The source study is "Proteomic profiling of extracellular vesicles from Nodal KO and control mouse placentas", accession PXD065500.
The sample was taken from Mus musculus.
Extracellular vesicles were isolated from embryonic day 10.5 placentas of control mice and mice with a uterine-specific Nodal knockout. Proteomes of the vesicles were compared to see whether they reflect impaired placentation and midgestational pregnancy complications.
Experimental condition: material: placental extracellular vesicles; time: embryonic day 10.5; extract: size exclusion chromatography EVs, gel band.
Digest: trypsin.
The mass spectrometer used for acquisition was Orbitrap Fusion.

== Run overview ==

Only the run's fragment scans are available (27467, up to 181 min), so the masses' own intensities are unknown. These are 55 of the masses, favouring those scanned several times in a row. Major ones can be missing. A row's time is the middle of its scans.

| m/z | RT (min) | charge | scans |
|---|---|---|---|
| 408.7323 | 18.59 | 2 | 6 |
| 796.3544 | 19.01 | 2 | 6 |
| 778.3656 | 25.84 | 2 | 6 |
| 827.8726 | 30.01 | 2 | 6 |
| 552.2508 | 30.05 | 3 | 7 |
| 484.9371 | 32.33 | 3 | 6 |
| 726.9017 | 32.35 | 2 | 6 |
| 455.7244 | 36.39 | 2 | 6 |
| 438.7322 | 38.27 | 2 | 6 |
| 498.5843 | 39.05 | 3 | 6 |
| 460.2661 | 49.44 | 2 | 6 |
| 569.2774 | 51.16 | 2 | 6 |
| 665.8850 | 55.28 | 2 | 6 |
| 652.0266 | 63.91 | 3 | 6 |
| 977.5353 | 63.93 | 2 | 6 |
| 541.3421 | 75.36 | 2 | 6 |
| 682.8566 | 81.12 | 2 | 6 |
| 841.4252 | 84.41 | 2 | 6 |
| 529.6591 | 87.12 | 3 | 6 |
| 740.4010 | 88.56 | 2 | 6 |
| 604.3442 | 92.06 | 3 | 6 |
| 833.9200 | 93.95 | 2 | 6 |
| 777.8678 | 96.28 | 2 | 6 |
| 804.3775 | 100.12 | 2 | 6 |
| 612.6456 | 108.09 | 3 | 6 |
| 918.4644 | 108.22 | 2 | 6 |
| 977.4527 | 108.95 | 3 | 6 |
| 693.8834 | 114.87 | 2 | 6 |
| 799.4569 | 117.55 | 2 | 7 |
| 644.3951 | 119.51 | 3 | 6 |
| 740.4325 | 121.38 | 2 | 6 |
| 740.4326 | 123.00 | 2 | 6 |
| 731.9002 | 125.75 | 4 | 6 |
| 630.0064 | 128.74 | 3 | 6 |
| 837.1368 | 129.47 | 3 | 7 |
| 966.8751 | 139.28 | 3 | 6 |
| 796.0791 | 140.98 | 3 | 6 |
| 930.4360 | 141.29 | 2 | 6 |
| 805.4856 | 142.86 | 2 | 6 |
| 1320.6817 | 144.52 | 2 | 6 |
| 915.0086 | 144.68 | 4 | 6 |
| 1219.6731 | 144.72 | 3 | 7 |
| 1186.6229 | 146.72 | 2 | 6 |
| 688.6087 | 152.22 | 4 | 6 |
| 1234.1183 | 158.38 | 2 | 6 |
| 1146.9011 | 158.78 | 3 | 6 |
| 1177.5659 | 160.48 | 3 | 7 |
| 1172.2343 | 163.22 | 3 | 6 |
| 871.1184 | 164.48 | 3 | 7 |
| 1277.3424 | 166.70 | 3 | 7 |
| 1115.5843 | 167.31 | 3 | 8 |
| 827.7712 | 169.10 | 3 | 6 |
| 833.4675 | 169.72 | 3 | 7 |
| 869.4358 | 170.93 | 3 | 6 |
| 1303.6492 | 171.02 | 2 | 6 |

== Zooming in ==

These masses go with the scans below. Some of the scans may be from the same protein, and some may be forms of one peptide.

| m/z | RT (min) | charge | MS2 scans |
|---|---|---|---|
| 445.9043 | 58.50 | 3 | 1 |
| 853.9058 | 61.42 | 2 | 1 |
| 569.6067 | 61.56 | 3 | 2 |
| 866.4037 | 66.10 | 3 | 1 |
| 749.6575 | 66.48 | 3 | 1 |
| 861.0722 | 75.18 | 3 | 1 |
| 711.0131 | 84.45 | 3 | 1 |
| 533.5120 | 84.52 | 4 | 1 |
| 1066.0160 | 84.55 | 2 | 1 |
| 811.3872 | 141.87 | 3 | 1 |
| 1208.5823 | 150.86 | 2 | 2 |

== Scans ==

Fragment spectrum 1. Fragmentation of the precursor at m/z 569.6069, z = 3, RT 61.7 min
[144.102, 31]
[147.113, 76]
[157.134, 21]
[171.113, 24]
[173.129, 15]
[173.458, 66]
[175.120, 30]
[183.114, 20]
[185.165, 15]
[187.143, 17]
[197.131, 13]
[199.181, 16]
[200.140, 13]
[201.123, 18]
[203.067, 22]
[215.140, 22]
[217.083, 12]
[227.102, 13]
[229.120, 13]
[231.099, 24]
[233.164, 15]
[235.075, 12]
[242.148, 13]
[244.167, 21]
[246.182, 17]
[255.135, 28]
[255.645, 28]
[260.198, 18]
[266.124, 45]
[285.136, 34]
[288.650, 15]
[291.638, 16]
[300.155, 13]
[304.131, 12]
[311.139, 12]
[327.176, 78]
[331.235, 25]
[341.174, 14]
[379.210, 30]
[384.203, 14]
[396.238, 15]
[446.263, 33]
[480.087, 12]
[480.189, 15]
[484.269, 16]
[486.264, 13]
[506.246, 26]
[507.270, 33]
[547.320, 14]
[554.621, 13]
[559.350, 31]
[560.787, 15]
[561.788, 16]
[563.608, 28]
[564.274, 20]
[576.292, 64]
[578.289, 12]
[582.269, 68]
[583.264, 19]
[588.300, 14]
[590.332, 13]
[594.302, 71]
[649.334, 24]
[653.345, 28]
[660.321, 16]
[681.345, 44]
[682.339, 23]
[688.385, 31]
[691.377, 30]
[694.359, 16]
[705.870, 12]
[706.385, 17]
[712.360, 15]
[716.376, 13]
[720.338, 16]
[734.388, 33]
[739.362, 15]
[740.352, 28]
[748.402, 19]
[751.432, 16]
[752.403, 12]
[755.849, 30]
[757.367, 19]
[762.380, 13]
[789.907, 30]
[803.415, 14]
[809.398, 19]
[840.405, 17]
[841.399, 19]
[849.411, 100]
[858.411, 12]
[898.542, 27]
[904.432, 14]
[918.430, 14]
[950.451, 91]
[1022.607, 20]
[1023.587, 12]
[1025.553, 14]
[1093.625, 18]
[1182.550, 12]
Marked peaks:
- y1 +K, 147.113
- y2 +L, 260.198
- y3 +A, 331.235
- y4 +D, 446.263
- y5 +I, 559.350
- y6 +E, 688.385
- y7 +C[+58.0055], 849.411
- y8 +T, 950.451
- b2 +HQ, 266.124
- b3 +I, 379.210
- b4 +Q, 507.270
- b5 +S, 594.302
- b6 +Y, 757.367
- b7 +T, 858.411
- y10-H2O, 1182.550
- b5-H2O, 576.292
- b5-H2O²⁺, 288.650
- b6-H2O, 739.362
- b6-NH3, 740.352
- b7-H2O, 840.405
- b7-NH3, 841.399
- parent-H2O³⁺, 563.608
- internal IDA, 300.155
Peptide call: HQIQSYTC[+58.0055]EIDALK, probability 90%
From: Desmin (Des, P31001)

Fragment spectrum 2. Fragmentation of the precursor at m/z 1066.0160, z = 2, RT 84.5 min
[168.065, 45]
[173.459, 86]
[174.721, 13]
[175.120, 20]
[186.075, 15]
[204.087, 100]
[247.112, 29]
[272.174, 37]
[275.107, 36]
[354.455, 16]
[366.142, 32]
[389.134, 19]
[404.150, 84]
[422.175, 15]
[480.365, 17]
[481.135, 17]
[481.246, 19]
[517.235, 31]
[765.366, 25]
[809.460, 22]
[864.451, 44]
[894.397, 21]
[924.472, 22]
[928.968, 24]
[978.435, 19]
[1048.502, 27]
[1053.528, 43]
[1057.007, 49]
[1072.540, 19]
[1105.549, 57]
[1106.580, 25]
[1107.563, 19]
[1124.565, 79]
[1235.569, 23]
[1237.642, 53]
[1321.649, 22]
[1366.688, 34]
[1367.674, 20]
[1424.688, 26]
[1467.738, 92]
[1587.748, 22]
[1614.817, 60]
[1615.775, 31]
Marked peaks:
- y6, 809.460
- y7 +D, 924.472
- y8 +E, 1053.528
- y9 +A, 1124.565
- y10 +L, 1237.642
- y11 +E, 1366.688
- y12 +T, 1467.738
- y13 +F, 1614.817
- y14²⁺ +L, 864.451
- y15²⁺ +E, 928.968
- b2 +C[+58.0055]L, 275.107
- b3 +E, 404.150
- b4 +L, 517.235
- b7 +FTE, 894.397
- a2, 247.112
- parent-H2O²⁺, 1057.007
- y11 iso1, 1367.674
Peptide call: C[+58.0055]LELFTELAEDKENYKK, probability 90%
From: Heat shock protein HSP 90-alpha (Hsp90aa1, P07901)

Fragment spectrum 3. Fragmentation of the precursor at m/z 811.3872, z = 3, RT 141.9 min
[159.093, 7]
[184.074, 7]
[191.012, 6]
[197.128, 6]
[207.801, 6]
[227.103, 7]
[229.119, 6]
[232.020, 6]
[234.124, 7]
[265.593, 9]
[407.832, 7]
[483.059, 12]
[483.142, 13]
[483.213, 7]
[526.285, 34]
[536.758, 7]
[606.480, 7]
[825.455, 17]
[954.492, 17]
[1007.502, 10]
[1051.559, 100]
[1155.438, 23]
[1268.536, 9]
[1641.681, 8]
Marked peaks:
- y6, 825.455
- y7 +E, 954.492
- y8 +P, 1051.559
- y8²⁺, 526.285
- b9, 1155.438
- b10 +L, 1268.536
- internal PE, 227.103
Peptide call: VFIM[+15.9949]DNC[+58.0055]EELIPEYLNFIR, probability 90%
From: Heat shock protein HSP 90-alpha (Hsp90aa1, P07901)

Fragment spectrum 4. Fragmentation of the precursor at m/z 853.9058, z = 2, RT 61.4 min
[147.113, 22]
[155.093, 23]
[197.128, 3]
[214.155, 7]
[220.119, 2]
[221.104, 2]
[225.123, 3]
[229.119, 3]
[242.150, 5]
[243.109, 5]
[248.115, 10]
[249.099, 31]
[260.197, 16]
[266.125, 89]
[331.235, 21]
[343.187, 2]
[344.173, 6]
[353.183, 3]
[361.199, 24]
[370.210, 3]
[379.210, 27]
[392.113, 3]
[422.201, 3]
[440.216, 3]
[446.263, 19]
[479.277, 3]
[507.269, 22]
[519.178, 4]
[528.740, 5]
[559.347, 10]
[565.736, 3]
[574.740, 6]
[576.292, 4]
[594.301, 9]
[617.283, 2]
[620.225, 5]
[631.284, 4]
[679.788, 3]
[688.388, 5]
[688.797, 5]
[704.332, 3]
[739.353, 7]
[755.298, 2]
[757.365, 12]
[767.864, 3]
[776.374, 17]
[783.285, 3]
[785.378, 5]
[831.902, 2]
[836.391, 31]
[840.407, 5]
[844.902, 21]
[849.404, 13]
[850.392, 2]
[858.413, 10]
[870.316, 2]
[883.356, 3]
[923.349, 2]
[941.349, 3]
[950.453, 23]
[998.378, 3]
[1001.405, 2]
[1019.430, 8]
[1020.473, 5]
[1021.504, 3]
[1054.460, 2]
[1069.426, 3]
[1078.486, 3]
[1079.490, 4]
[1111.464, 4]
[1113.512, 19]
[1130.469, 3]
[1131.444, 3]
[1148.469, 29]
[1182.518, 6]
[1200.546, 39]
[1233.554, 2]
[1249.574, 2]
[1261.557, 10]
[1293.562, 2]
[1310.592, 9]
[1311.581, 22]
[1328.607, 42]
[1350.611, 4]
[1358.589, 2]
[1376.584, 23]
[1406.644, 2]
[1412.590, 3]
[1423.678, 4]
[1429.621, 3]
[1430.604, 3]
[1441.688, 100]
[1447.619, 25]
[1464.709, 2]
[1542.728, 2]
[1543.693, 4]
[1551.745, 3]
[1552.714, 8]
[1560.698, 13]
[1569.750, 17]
The same neutral mass as scan 1, in a different charge state and at about the same time. The peaks in common include that scan's y1, y2, y3, y4, y5, y6, y7 and y8.
Marked peaks:
- y1 +K, 147.113
- y2 +L, 260.197
- y3 +A, 331.235
- y4 +D, 446.263
- y5 +I, 559.347
- y6 +E, 688.388
- y7 +C[+58.0055], 849.404
- y8 +T, 950.453
- y9 +Y, 1113.512
- y10 +S, 1200.546
- y11 +Q, 1328.607
- y12 +I, 1441.688
- y13 +Q, 1569.750
- y13²⁺, 785.378
- b2 +HQ, 266.125
- b3 +I, 379.210
- b4 +Q, 507.269
- b5 +S, 594.301
- b6 +Y, 757.365
- b7 +T, 858.413
- b8 +C[+58.0055], 1019.430
- b9 +E, 1148.469
- b9²⁺, 574.740
- b10 +I, 1261.557
- b10²⁺, 631.284
- b11 +D, 1376.584
- b11²⁺, 688.797
- b12 +A, 1447.619
- b13 +L, 1560.698
- y11-H2O, 1310.592
- y11-NH3, 1311.581
- y12-H2O, 1423.678
- y13-H2O, 1551.745
- y13-NH3, 1552.714
- y13-H2O²⁺, 776.374
- b2-H2O, 248.115
- b2-NH3, 249.099
- b3-H2O, 361.199
- b5-H2O, 576.292
- b6-H2O, 739.353
- b7-H2O, 840.407
- b9-H2O, 1130.469
- b9-NH3, 1131.444
- b9-H2O²⁺, 565.736
- b11-H2O²⁺, 679.788
- b12-H2O, 1429.621
- b12-NH3, 1430.604
- a4, 479.277
- a10, 1233.554
- parent-H2O²⁺, 844.902
- internal QI-CO, 214.155
- internal ID, 229.119
- internal QI, 242.150
- internal QIQ, 370.210
- internal TC[+58.0055]E, 392.113
- internal C[+58.0055]EID, 519.178
Peptide call: HQIQSYTC[+58.0055]EIDALK, probability 90%
From: Desmin (Des, P31001)

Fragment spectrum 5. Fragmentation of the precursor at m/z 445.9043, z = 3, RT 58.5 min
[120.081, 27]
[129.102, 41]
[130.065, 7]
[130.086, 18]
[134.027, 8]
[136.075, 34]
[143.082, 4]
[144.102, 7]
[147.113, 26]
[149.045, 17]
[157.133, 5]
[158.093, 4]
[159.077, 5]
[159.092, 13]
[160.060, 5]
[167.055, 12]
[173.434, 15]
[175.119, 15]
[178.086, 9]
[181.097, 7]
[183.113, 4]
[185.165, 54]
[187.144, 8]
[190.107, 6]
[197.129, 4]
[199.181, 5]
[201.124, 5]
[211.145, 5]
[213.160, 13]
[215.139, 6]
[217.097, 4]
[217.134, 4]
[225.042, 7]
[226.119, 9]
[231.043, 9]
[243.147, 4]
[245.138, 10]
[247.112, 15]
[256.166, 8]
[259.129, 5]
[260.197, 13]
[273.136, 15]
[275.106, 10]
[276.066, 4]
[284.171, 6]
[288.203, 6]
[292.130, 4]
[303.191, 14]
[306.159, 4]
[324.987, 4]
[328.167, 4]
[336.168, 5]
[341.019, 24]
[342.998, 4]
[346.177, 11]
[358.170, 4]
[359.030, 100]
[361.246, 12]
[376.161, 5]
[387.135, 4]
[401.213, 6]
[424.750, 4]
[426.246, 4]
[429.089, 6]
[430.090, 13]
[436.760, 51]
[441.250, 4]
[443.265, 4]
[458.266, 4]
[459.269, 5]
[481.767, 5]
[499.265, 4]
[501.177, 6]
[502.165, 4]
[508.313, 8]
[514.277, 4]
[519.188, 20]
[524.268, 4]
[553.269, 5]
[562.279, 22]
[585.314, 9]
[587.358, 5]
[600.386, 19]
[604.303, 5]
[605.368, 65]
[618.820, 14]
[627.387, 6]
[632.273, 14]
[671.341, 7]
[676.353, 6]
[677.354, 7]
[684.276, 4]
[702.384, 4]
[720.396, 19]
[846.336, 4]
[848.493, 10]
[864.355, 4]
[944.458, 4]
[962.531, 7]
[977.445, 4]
Marked peaks:
- y1 +K, 147.113
- y2 +L, 260.197
- y3 +T, 361.246
- y4 +F, 508.313
- y5 +P, 605.368
- y5²⁺, 303.191
- y6 +D, 720.396
- y7 +K, 848.493
- y7²⁺, 424.750
- y8 +N, 962.531
- y8²⁺, 481.767
- y9²⁺ +C[+58.0055], 562.279
- y10²⁺ +L, 618.820
- b2 +VL, 213.160
- y1-H2O, 129.102
- y1-NH3, 130.086
- y5-H2O, 587.358
- y6-H2O, 702.384
- y9-H2O²⁺, 553.269
- a2, 185.165
- a3, 346.177
- internal NKD, 358.170
- internal PFTL, 459.269
- internal C[+58.0055]NKD, 519.188
- Imm-F, 120.081
Peptide call: VLC[+58.0055]NKDPFTLK, probability 90%
From: Protein-tyrosine sulfotransferase 2 (Tpst2, O88856)

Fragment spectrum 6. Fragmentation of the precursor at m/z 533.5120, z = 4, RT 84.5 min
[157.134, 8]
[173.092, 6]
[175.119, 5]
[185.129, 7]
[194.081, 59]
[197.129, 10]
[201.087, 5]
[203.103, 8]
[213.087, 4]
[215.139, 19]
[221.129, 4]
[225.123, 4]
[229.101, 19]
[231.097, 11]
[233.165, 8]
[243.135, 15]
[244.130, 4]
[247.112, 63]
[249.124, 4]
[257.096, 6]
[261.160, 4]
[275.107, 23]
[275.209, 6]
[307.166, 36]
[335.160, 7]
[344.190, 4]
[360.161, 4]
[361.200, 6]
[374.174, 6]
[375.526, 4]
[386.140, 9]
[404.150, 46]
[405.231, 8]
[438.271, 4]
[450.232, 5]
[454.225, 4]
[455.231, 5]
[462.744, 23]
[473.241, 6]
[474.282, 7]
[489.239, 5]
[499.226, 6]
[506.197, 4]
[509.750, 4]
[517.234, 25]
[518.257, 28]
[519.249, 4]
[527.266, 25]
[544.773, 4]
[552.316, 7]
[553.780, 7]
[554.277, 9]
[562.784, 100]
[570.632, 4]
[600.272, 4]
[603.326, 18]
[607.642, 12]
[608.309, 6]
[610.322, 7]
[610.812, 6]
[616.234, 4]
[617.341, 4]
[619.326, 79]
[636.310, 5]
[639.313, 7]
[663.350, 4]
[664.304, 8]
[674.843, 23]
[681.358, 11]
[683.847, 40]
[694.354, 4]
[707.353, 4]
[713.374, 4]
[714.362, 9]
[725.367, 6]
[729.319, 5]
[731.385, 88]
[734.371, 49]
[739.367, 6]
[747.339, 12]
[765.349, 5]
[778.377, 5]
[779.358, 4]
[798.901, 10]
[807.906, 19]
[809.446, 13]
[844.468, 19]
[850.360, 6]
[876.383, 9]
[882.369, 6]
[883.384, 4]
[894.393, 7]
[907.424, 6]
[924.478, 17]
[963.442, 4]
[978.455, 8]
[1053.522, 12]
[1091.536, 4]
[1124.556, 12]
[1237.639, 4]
Same neutral mass as scan 2, in a different charge state and at about the same time. Recurring here: scan 2's b3, b4, b7, y6, y7, y8, y9 and y10.
Marked peaks:
- y2 +KK, 275.209
- y3 +Y, 438.271
- y4 +N, 552.316
- y5 +E, 681.358
- y6 +K, 809.446
- y6²⁺, 405.231
- y7 +D, 924.478
- y7²⁺, 462.744
- y8 +E, 1053.522
- y8²⁺, 527.266
- y9 +A, 1124.556
- y9²⁺, 562.784
- y9³⁺, 375.526
- y10 +L, 1237.639
- y10²⁺, 619.326
- y11²⁺ +E, 683.847
- y12²⁺ +T, 734.371
- y13²⁺ +F, 807.906
- b2 +C[+58.0055]L, 275.107
- b3 +E, 404.150
- b4 +L, 517.234
- b5 +F, 664.304
- b6 +T, 765.349
- b7 +E, 894.393
- y5-H2O, 663.350
- y8-H2O²⁺, 518.257
- y9-H2O²⁺, 553.780
- y10-H2O²⁺, 610.322
- y10-NH3²⁺, 610.812
- y11-H2O²⁺, 674.843
- y12-H2O²⁺, 725.367
- y13-H2O²⁺, 798.901
- b2-H2O, 257.096
- b3-H2O, 386.140
- b4-H2O, 499.226
- b6-H2O, 747.339
- b7-H2O, 876.383
- a2, 247.112
- a4, 489.239
- a5, 636.310
- internal LA-CO, 157.134
- internal AE-CO, 173.092
- internal LA, 185.129
- internal AE, 201.087
- internal TE-CO, 203.103
- internal TE-H2O, 213.087
- internal LE-CO, 215.139
- internal FT-CO, 221.129
- internal LE-H2O, 225.123
- internal TE, 231.097
- internal LF-CO, 233.165
- internal LE, 243.135
- internal DK, 244.130
- internal FT, 249.124
- internal LF, 261.160
- y9-H2O²⁺ iso1, 554.277
Peptide call: C[+58.0055]LELFTELAEDKENYKK, probability 90%
From: Heat shock protein HSP 90-alpha (Hsp90aa1, P07901)

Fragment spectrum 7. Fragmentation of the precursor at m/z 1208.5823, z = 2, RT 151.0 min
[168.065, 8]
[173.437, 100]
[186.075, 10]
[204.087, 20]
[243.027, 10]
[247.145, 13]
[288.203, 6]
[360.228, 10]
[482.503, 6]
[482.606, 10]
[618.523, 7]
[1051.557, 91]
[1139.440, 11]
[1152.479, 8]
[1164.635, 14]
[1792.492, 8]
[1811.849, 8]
Marked peaks:
- y2 +IR, 288.203
- y8, 1051.557
- y9 +I, 1164.635
- b2 +VF, 247.145
- b3 +I, 360.228
- b9, 1139.440
Peptide call: VFIMDNC[+58.0055]EELIPEYLNFIR, probability 90%
From: Heat shock protein HSP 90-alpha (Hsp90aa1, P07901)

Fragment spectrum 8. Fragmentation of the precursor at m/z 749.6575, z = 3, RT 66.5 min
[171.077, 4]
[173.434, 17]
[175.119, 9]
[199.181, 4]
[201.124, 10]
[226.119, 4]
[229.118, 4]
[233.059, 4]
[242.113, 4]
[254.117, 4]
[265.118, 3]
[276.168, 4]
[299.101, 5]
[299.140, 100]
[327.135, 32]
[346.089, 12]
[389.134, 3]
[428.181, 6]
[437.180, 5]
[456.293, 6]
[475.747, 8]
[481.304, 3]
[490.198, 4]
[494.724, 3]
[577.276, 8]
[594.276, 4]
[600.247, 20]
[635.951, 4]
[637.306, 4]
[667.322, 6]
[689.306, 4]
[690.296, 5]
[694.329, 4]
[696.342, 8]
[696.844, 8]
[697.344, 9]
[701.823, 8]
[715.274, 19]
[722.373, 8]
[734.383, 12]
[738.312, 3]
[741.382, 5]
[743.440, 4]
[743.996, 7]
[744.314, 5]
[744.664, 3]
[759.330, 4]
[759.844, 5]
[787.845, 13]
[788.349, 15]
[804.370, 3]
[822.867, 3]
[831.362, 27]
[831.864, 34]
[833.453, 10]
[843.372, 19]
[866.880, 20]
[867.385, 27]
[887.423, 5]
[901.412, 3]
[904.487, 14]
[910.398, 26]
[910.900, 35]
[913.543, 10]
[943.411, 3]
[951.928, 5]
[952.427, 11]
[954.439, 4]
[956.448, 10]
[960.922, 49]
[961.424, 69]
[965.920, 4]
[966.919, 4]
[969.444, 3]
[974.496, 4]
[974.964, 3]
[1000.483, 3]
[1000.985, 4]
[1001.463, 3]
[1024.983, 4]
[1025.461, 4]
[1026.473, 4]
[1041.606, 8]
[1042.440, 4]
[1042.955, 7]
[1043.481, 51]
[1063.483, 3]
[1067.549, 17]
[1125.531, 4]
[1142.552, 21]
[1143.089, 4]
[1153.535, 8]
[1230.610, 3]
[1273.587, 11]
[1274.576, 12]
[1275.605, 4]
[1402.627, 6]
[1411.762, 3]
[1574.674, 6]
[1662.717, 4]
Marked peaks:
- y1 +R, 175.119
- y2 +T, 276.168
- y3 +C[+58.0055], 437.180
- y4 +Y, 600.247
- y5 +D, 715.274
- y6 +K, 843.372
- y7 +L, 956.448
- y8 +S, 1043.481
- y9 +V, 1142.552
- y10 +M, 1273.587
- y10²⁺, 637.306
- y11 +E, 1402.627
- y11²⁺, 701.823
- y12²⁺ +D, 759.330
- y13 +G, 1574.674
- y13²⁺, 787.845
- y14²⁺ +S, 831.362
- y15²⁺ +A, 866.880
- y16²⁺ +S, 910.398
- y17²⁺ +T, 960.922
- y18²⁺ +Y, 1042.440
- b2 +YY, 327.135
- b3 +T, 428.181
- y8-H2O, 1025.461
- y8-NH3, 1026.473
- y9-NH3, 1125.531
- y17-H2O²⁺, 951.928
- a2, 299.140
- parent-NH3³⁺, 743.996
- internal SL, 201.124
- internal YT, 265.118
- internal SGDE, 389.134
- y12²⁺ iso1, 759.844
- y13²⁺ iso1, 788.349
- y14²⁺ iso1, 831.864
- y15²⁺ iso1, 867.385
- y16²⁺ iso1, 910.900
- y17-H2O²⁺ iso1, 952.427
- y17²⁺ iso1, 961.424
- y18²⁺ iso1, 1042.955
- y10 iso1, 1274.576
Peptide call: YYTSASGDEMVSLKDYC[+58.0055]TR, probability 90%
From: Heat shock protein HSP 90-alpha (Hsp90aa1, P07901)

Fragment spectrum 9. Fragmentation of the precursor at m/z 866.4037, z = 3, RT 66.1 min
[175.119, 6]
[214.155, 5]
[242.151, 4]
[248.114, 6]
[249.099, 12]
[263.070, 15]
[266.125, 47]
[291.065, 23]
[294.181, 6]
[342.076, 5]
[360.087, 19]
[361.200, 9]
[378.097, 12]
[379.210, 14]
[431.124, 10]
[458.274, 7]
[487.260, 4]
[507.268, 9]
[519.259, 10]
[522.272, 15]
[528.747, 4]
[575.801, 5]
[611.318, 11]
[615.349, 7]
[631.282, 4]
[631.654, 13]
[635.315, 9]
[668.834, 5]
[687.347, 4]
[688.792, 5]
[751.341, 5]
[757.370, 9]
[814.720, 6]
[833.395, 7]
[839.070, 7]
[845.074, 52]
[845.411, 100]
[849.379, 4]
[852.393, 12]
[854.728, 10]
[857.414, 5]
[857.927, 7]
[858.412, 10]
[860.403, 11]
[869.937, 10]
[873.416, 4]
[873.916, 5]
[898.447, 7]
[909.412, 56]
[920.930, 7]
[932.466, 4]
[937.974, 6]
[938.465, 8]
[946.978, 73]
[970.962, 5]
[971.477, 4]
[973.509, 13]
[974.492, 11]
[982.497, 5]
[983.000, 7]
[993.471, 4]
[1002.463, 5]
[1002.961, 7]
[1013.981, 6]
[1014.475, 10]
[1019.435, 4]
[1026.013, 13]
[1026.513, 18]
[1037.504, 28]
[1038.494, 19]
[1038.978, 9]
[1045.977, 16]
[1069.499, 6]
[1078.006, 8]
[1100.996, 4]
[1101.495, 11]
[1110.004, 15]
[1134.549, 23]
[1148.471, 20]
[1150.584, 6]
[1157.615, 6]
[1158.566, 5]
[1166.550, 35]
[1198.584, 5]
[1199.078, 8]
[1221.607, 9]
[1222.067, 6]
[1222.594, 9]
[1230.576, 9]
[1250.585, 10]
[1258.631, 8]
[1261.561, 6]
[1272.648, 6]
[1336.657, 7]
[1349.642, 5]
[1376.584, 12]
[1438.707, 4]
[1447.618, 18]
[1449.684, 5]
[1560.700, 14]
Against scan 1, this peptide measures about 890.39 Da heavier. Recurring here: scan 1's b2, b3, b4, b6 and b7. Shifted by that mass: that scan's y1 to 1037.504 (y9 here), y2 to 1150.584 (y10 here), y4 to 1336.657 (y12 here).
Marked peaks:
- y1 +R, 175.119
- y4 +SLM[+15.9949], 522.272
- y6 +ND, 751.341
- y7 +T, 852.393
- y8 +G, 909.412
- y9 +K, 1037.504
- y9²⁺, 519.259
- y10 +L, 1150.584
- y10²⁺, 575.801
- y11²⁺ +A, 611.318
- y12 +D, 1336.657
- y12²⁺, 668.834
- y16²⁺, 920.930
- y17²⁺ +Y, 1002.463
- y18²⁺ +S, 1045.977
- y19²⁺ +Q, 1110.004
- y20²⁺ +I, 1166.550
- y21²⁺ +Q, 1230.576
- b2 +HQ, 266.125
- b3 +I, 379.210
- b4 +Q, 507.268
- b6 +SY, 757.370
- b7 +T, 858.412
- b8 +C[+58.0055], 1019.435
- b9 +E, 1148.471
- b10 +I, 1261.561
- b10²⁺, 631.282
- b11 +D, 1376.584
- b11²⁺, 688.792
- b12 +A, 1447.618
- b13 +L, 1560.700
- b15²⁺ +KG, 873.416
- y4-CH4SO, 458.274
- y6-CH4SO, 687.347
- y8-CH4SO, 845.411
- y9-CH4SO, 973.509
- y9-CH4SO²⁺, 487.260
- y12-CH4SO, 1272.648
- y18-CH4SO²⁺, 1013.981
- y19-CH4SO²⁺, 1078.006
- y19-H2O²⁺, 1100.996
- y19-NH3²⁺, 1101.495
- y20-CH4SO²⁺, 1134.549
- y21-CH4SO²⁺, 1198.584
- y21-NH3²⁺, 1222.067
- b2-H2O, 248.114
- b2-NH3, 249.099
- b3-H2O, 361.200
- parent-CH4SO³⁺, 845.074
- parent-H2O³⁺, 860.403
- internal QI-CO, 214.155
- internal QI, 242.151
- internal TC[+58.0055], 263.070
- internal C[+58.0055]E, 291.065
- b15²⁺ iso1, 873.916
- y17²⁺ iso1, 1002.961
- y18-CH4SO²⁺ iso1, 1014.475
- y9 iso1, 1038.494
- y21-CH4SO²⁺ iso1, 1199.078
Peptide call: HQIQSYTC[+58.0055]EIDALKGTNDSLM[+15.9949]R, probability 90%
From: Desmin (Des, P31001)

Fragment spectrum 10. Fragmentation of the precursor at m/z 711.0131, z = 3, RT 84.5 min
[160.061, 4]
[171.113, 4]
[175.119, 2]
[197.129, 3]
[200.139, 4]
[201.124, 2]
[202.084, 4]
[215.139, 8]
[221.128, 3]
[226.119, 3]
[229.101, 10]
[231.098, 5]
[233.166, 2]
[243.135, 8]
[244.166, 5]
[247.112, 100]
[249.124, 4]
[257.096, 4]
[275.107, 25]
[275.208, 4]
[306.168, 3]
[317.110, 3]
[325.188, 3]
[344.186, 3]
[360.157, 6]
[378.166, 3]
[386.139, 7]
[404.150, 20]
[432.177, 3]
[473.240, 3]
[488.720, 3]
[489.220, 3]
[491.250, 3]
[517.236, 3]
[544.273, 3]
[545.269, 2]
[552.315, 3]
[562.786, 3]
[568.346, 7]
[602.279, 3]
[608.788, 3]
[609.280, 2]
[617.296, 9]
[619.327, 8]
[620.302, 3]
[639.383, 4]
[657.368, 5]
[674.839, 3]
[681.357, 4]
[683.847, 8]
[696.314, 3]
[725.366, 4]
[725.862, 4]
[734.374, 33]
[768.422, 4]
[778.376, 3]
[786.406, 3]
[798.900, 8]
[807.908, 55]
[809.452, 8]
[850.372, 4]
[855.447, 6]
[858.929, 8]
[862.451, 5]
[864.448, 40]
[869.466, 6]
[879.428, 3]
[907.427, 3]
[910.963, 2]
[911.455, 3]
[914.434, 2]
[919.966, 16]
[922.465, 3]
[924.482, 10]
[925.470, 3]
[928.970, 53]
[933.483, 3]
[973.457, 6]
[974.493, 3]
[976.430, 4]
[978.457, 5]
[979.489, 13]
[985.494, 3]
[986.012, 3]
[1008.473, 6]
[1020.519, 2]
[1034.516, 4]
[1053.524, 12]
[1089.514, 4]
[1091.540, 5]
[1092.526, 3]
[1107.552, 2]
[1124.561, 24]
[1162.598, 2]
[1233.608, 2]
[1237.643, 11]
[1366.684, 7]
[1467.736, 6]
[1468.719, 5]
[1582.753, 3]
Same neutral mass as scan 2, at another charge and at about the same time. Shared peaks include that scan's y7, y8, y9, y10, y11, y12, y14²⁺ and y15²⁺.
Marked peaks:
- y2 +KK, 275.208
- y4 +NY, 552.315
- y5 +E, 681.357
- y6 +K, 809.452
- y7 +D, 924.482
- y8 +E, 1053.524
- y9 +A, 1124.561
- y9²⁺, 562.786
- y10 +L, 1237.643
- y10²⁺, 619.327
- y11 +E, 1366.684
- y11²⁺, 683.847
- y12 +T, 1467.736
- y12²⁺, 734.374
- y13²⁺ +F, 807.908
- y14²⁺ +L, 864.448
- y15²⁺ +E, 928.970
- b2 +C[+58.0055]L, 275.107
- b3 +E, 404.150
- b4 +L, 517.236
- y11-H2O²⁺, 674.839
- y12-H2O²⁺, 725.366
- y13-H2O²⁺, 798.900
- y14-H2O²⁺, 855.447
- y15-H2O²⁺, 919.966
- b2-H2O, 257.096
- b3-H2O, 386.139
- a2, 247.112
- internal LE-CO, 215.139
- internal FT-CO, 221.128
- internal TE, 231.098
- internal LE, 243.135
- internal FT, 249.124
- internal TEL, 344.186
- internal FTE-H2O, 360.157
- internal FTE, 378.166
- internal ELFT, 491.250
- y12-H2O²⁺ iso1, 725.862
- y7 iso1, 925.470
- y12 iso1, 1468.719
Peptide call: C[+58.0055]LELFTELAEDKENYKK, probability 90%
From: Heat shock protein HSP 90-alpha (Hsp90aa1, P07901)

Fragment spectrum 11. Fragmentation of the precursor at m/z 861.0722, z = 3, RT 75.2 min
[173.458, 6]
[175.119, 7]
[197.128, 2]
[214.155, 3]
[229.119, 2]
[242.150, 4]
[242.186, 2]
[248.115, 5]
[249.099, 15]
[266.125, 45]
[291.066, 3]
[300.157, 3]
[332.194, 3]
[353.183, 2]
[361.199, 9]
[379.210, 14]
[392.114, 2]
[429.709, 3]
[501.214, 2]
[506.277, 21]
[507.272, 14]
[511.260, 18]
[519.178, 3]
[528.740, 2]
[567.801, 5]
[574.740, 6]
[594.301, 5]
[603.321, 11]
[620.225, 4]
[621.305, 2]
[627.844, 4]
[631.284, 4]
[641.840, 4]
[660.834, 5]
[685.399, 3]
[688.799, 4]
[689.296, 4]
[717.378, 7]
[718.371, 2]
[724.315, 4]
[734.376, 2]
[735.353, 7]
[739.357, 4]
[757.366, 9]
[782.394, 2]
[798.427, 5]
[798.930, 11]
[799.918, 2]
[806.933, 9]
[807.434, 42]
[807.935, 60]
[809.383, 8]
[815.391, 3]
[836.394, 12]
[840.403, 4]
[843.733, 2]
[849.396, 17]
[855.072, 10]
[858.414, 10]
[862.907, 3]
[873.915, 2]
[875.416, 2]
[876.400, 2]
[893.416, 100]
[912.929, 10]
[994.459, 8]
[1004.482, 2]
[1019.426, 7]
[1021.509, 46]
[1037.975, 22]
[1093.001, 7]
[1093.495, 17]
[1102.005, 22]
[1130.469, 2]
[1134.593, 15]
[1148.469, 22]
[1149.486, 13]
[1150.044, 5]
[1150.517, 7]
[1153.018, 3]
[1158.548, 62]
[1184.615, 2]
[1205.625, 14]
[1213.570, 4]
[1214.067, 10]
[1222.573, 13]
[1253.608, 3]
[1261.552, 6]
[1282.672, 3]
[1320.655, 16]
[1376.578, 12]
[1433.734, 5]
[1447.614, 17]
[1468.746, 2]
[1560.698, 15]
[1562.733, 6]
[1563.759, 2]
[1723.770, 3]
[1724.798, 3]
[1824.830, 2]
Against scan 9, this peptide measures about 15.99 Da lighter. The peaks in common include that scan's b9, b10, b10²⁺, b11, b11²⁺, b12, b13 and y1. Shifted by that mass: that scan's y4 to 506.277, y6 to 735.353, y7 to 836.394, y8 to 893.416, y9 to 1021.509.
Marked peaks:
- y1 +R, 175.119
- y4 +SLM, 506.277
- y5 +D, 621.305
- y6 +N, 735.353
- y7 +T, 836.394
- y8 +G, 893.416
- y9 +K, 1021.509
- y9²⁺, 511.260
- y10 +L, 1134.593
- y10²⁺, 567.801
- y11 +A, 1205.625
- y11²⁺, 603.321
- y12 +D, 1320.655
- y12²⁺, 660.834
- y13 +I, 1433.734
- y13²⁺, 717.378
- y16 +TC[+58.0055]E, 1824.830
- y16²⁺, 912.929
- y17²⁺ +Y, 994.459
- y18²⁺ +S, 1037.975
- y19²⁺ +Q, 1102.005
- y20²⁺ +I, 1158.548
- y21²⁺ +Q, 1222.573
- y21³⁺, 815.391
- b2 +HQ, 266.125
- b3 +I, 379.210
- b4 +Q, 507.272
- b5 +S, 594.301
- b6 +Y, 757.366
- b7 +T, 858.414
- b7²⁺, 429.709
- b8 +C[+58.0055], 1019.426
- b9 +E, 1148.469
- b9²⁺, 574.740
- b10 +I, 1261.552
- b10²⁺, 631.284
- b11 +D, 1376.578
- b11²⁺, 688.799
- b12 +A, 1447.614
- b12²⁺, 724.315
- b13 +L, 1560.698
- y8-H2O, 875.416
- y8-NH3, 876.400
- y9-NH3, 1004.482
- y19-H2O²⁺, 1093.001
- y19-NH3²⁺, 1093.495
- y20-NH3²⁺, 1150.044
- y21-H2O²⁺, 1213.570
- y21-NH3²⁺, 1214.067
- b2-H2O, 248.115
- b2-NH3, 249.099
- b3-H2O, 361.199
- b6-H2O, 739.357
- b7-H2O, 840.403
- b8-H2O²⁺, 501.214
- b9-H2O, 1130.469
- parent-H2O³⁺, 855.072
- internal QI-CO, 214.155
- internal ID, 229.119
- internal QI, 242.150
- internal LK, 242.186
- internal C[+58.0055]E, 291.066
- internal IDA, 300.157
- internal TC[+58.0055]E, 392.114
- internal C[+58.0055]EID, 519.178
- b11²⁺ iso1, 689.296
- b9 iso1, 1149.486
Peptide call: HQIQSYTC[+58.0055]EIDALKGTNDSLMR, probability 90%
From: Desmin (Des, P31001)

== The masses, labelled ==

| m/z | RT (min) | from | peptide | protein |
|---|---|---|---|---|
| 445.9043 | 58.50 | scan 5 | VLC[+58.0055]NKDPFTLK | Tpst2 |
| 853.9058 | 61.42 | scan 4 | HQIQSYTC[+58.0055]EIDALK | Des |
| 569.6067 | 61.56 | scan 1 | HQIQSYTC[+58.0055]EIDALK | Des |
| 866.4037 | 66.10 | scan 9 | HQIQSYTC[+58.0055]EIDALKGTNDSLM[+15.9949]R | Des |
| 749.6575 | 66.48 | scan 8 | YYTSASGDEMVSLKDYC[+58.0055]TR | Hsp90aa1 |
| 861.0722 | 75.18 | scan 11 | HQIQSYTC[+58.0055]EIDALKGTNDSLMR | Des |
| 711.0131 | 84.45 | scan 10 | C[+58.0055]LELFTELAEDKENYKK | Hsp90aa1 |
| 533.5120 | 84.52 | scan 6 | C[+58.0055]LELFTELAEDKENYKK | Hsp90aa1 |
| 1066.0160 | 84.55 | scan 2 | C[+58.0055]LELFTELAEDKENYKK | Hsp90aa1 |
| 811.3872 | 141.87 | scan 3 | VFIM[+15.9949]DNC[+58.0055]EELIPEYLNFIR | Hsp90aa1 |
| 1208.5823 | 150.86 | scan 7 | VFIMDNC[+58.0055]EELIPEYLNFIR | Hsp90aa1 |

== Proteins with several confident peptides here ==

- Scans 1, 4, 9 and 11: 2 peptides of Desmin (Des, P31001). These scans cover residues 325-346 of its 469 residues.
- Scans 2, 3, 6, 7, 8 and 10: 3 peptides of Heat shock protein HSP 90-alpha (Hsp90aa1, P07901). These scans cover residues 369-387, 421-437 and 466-484 of its 733 residues.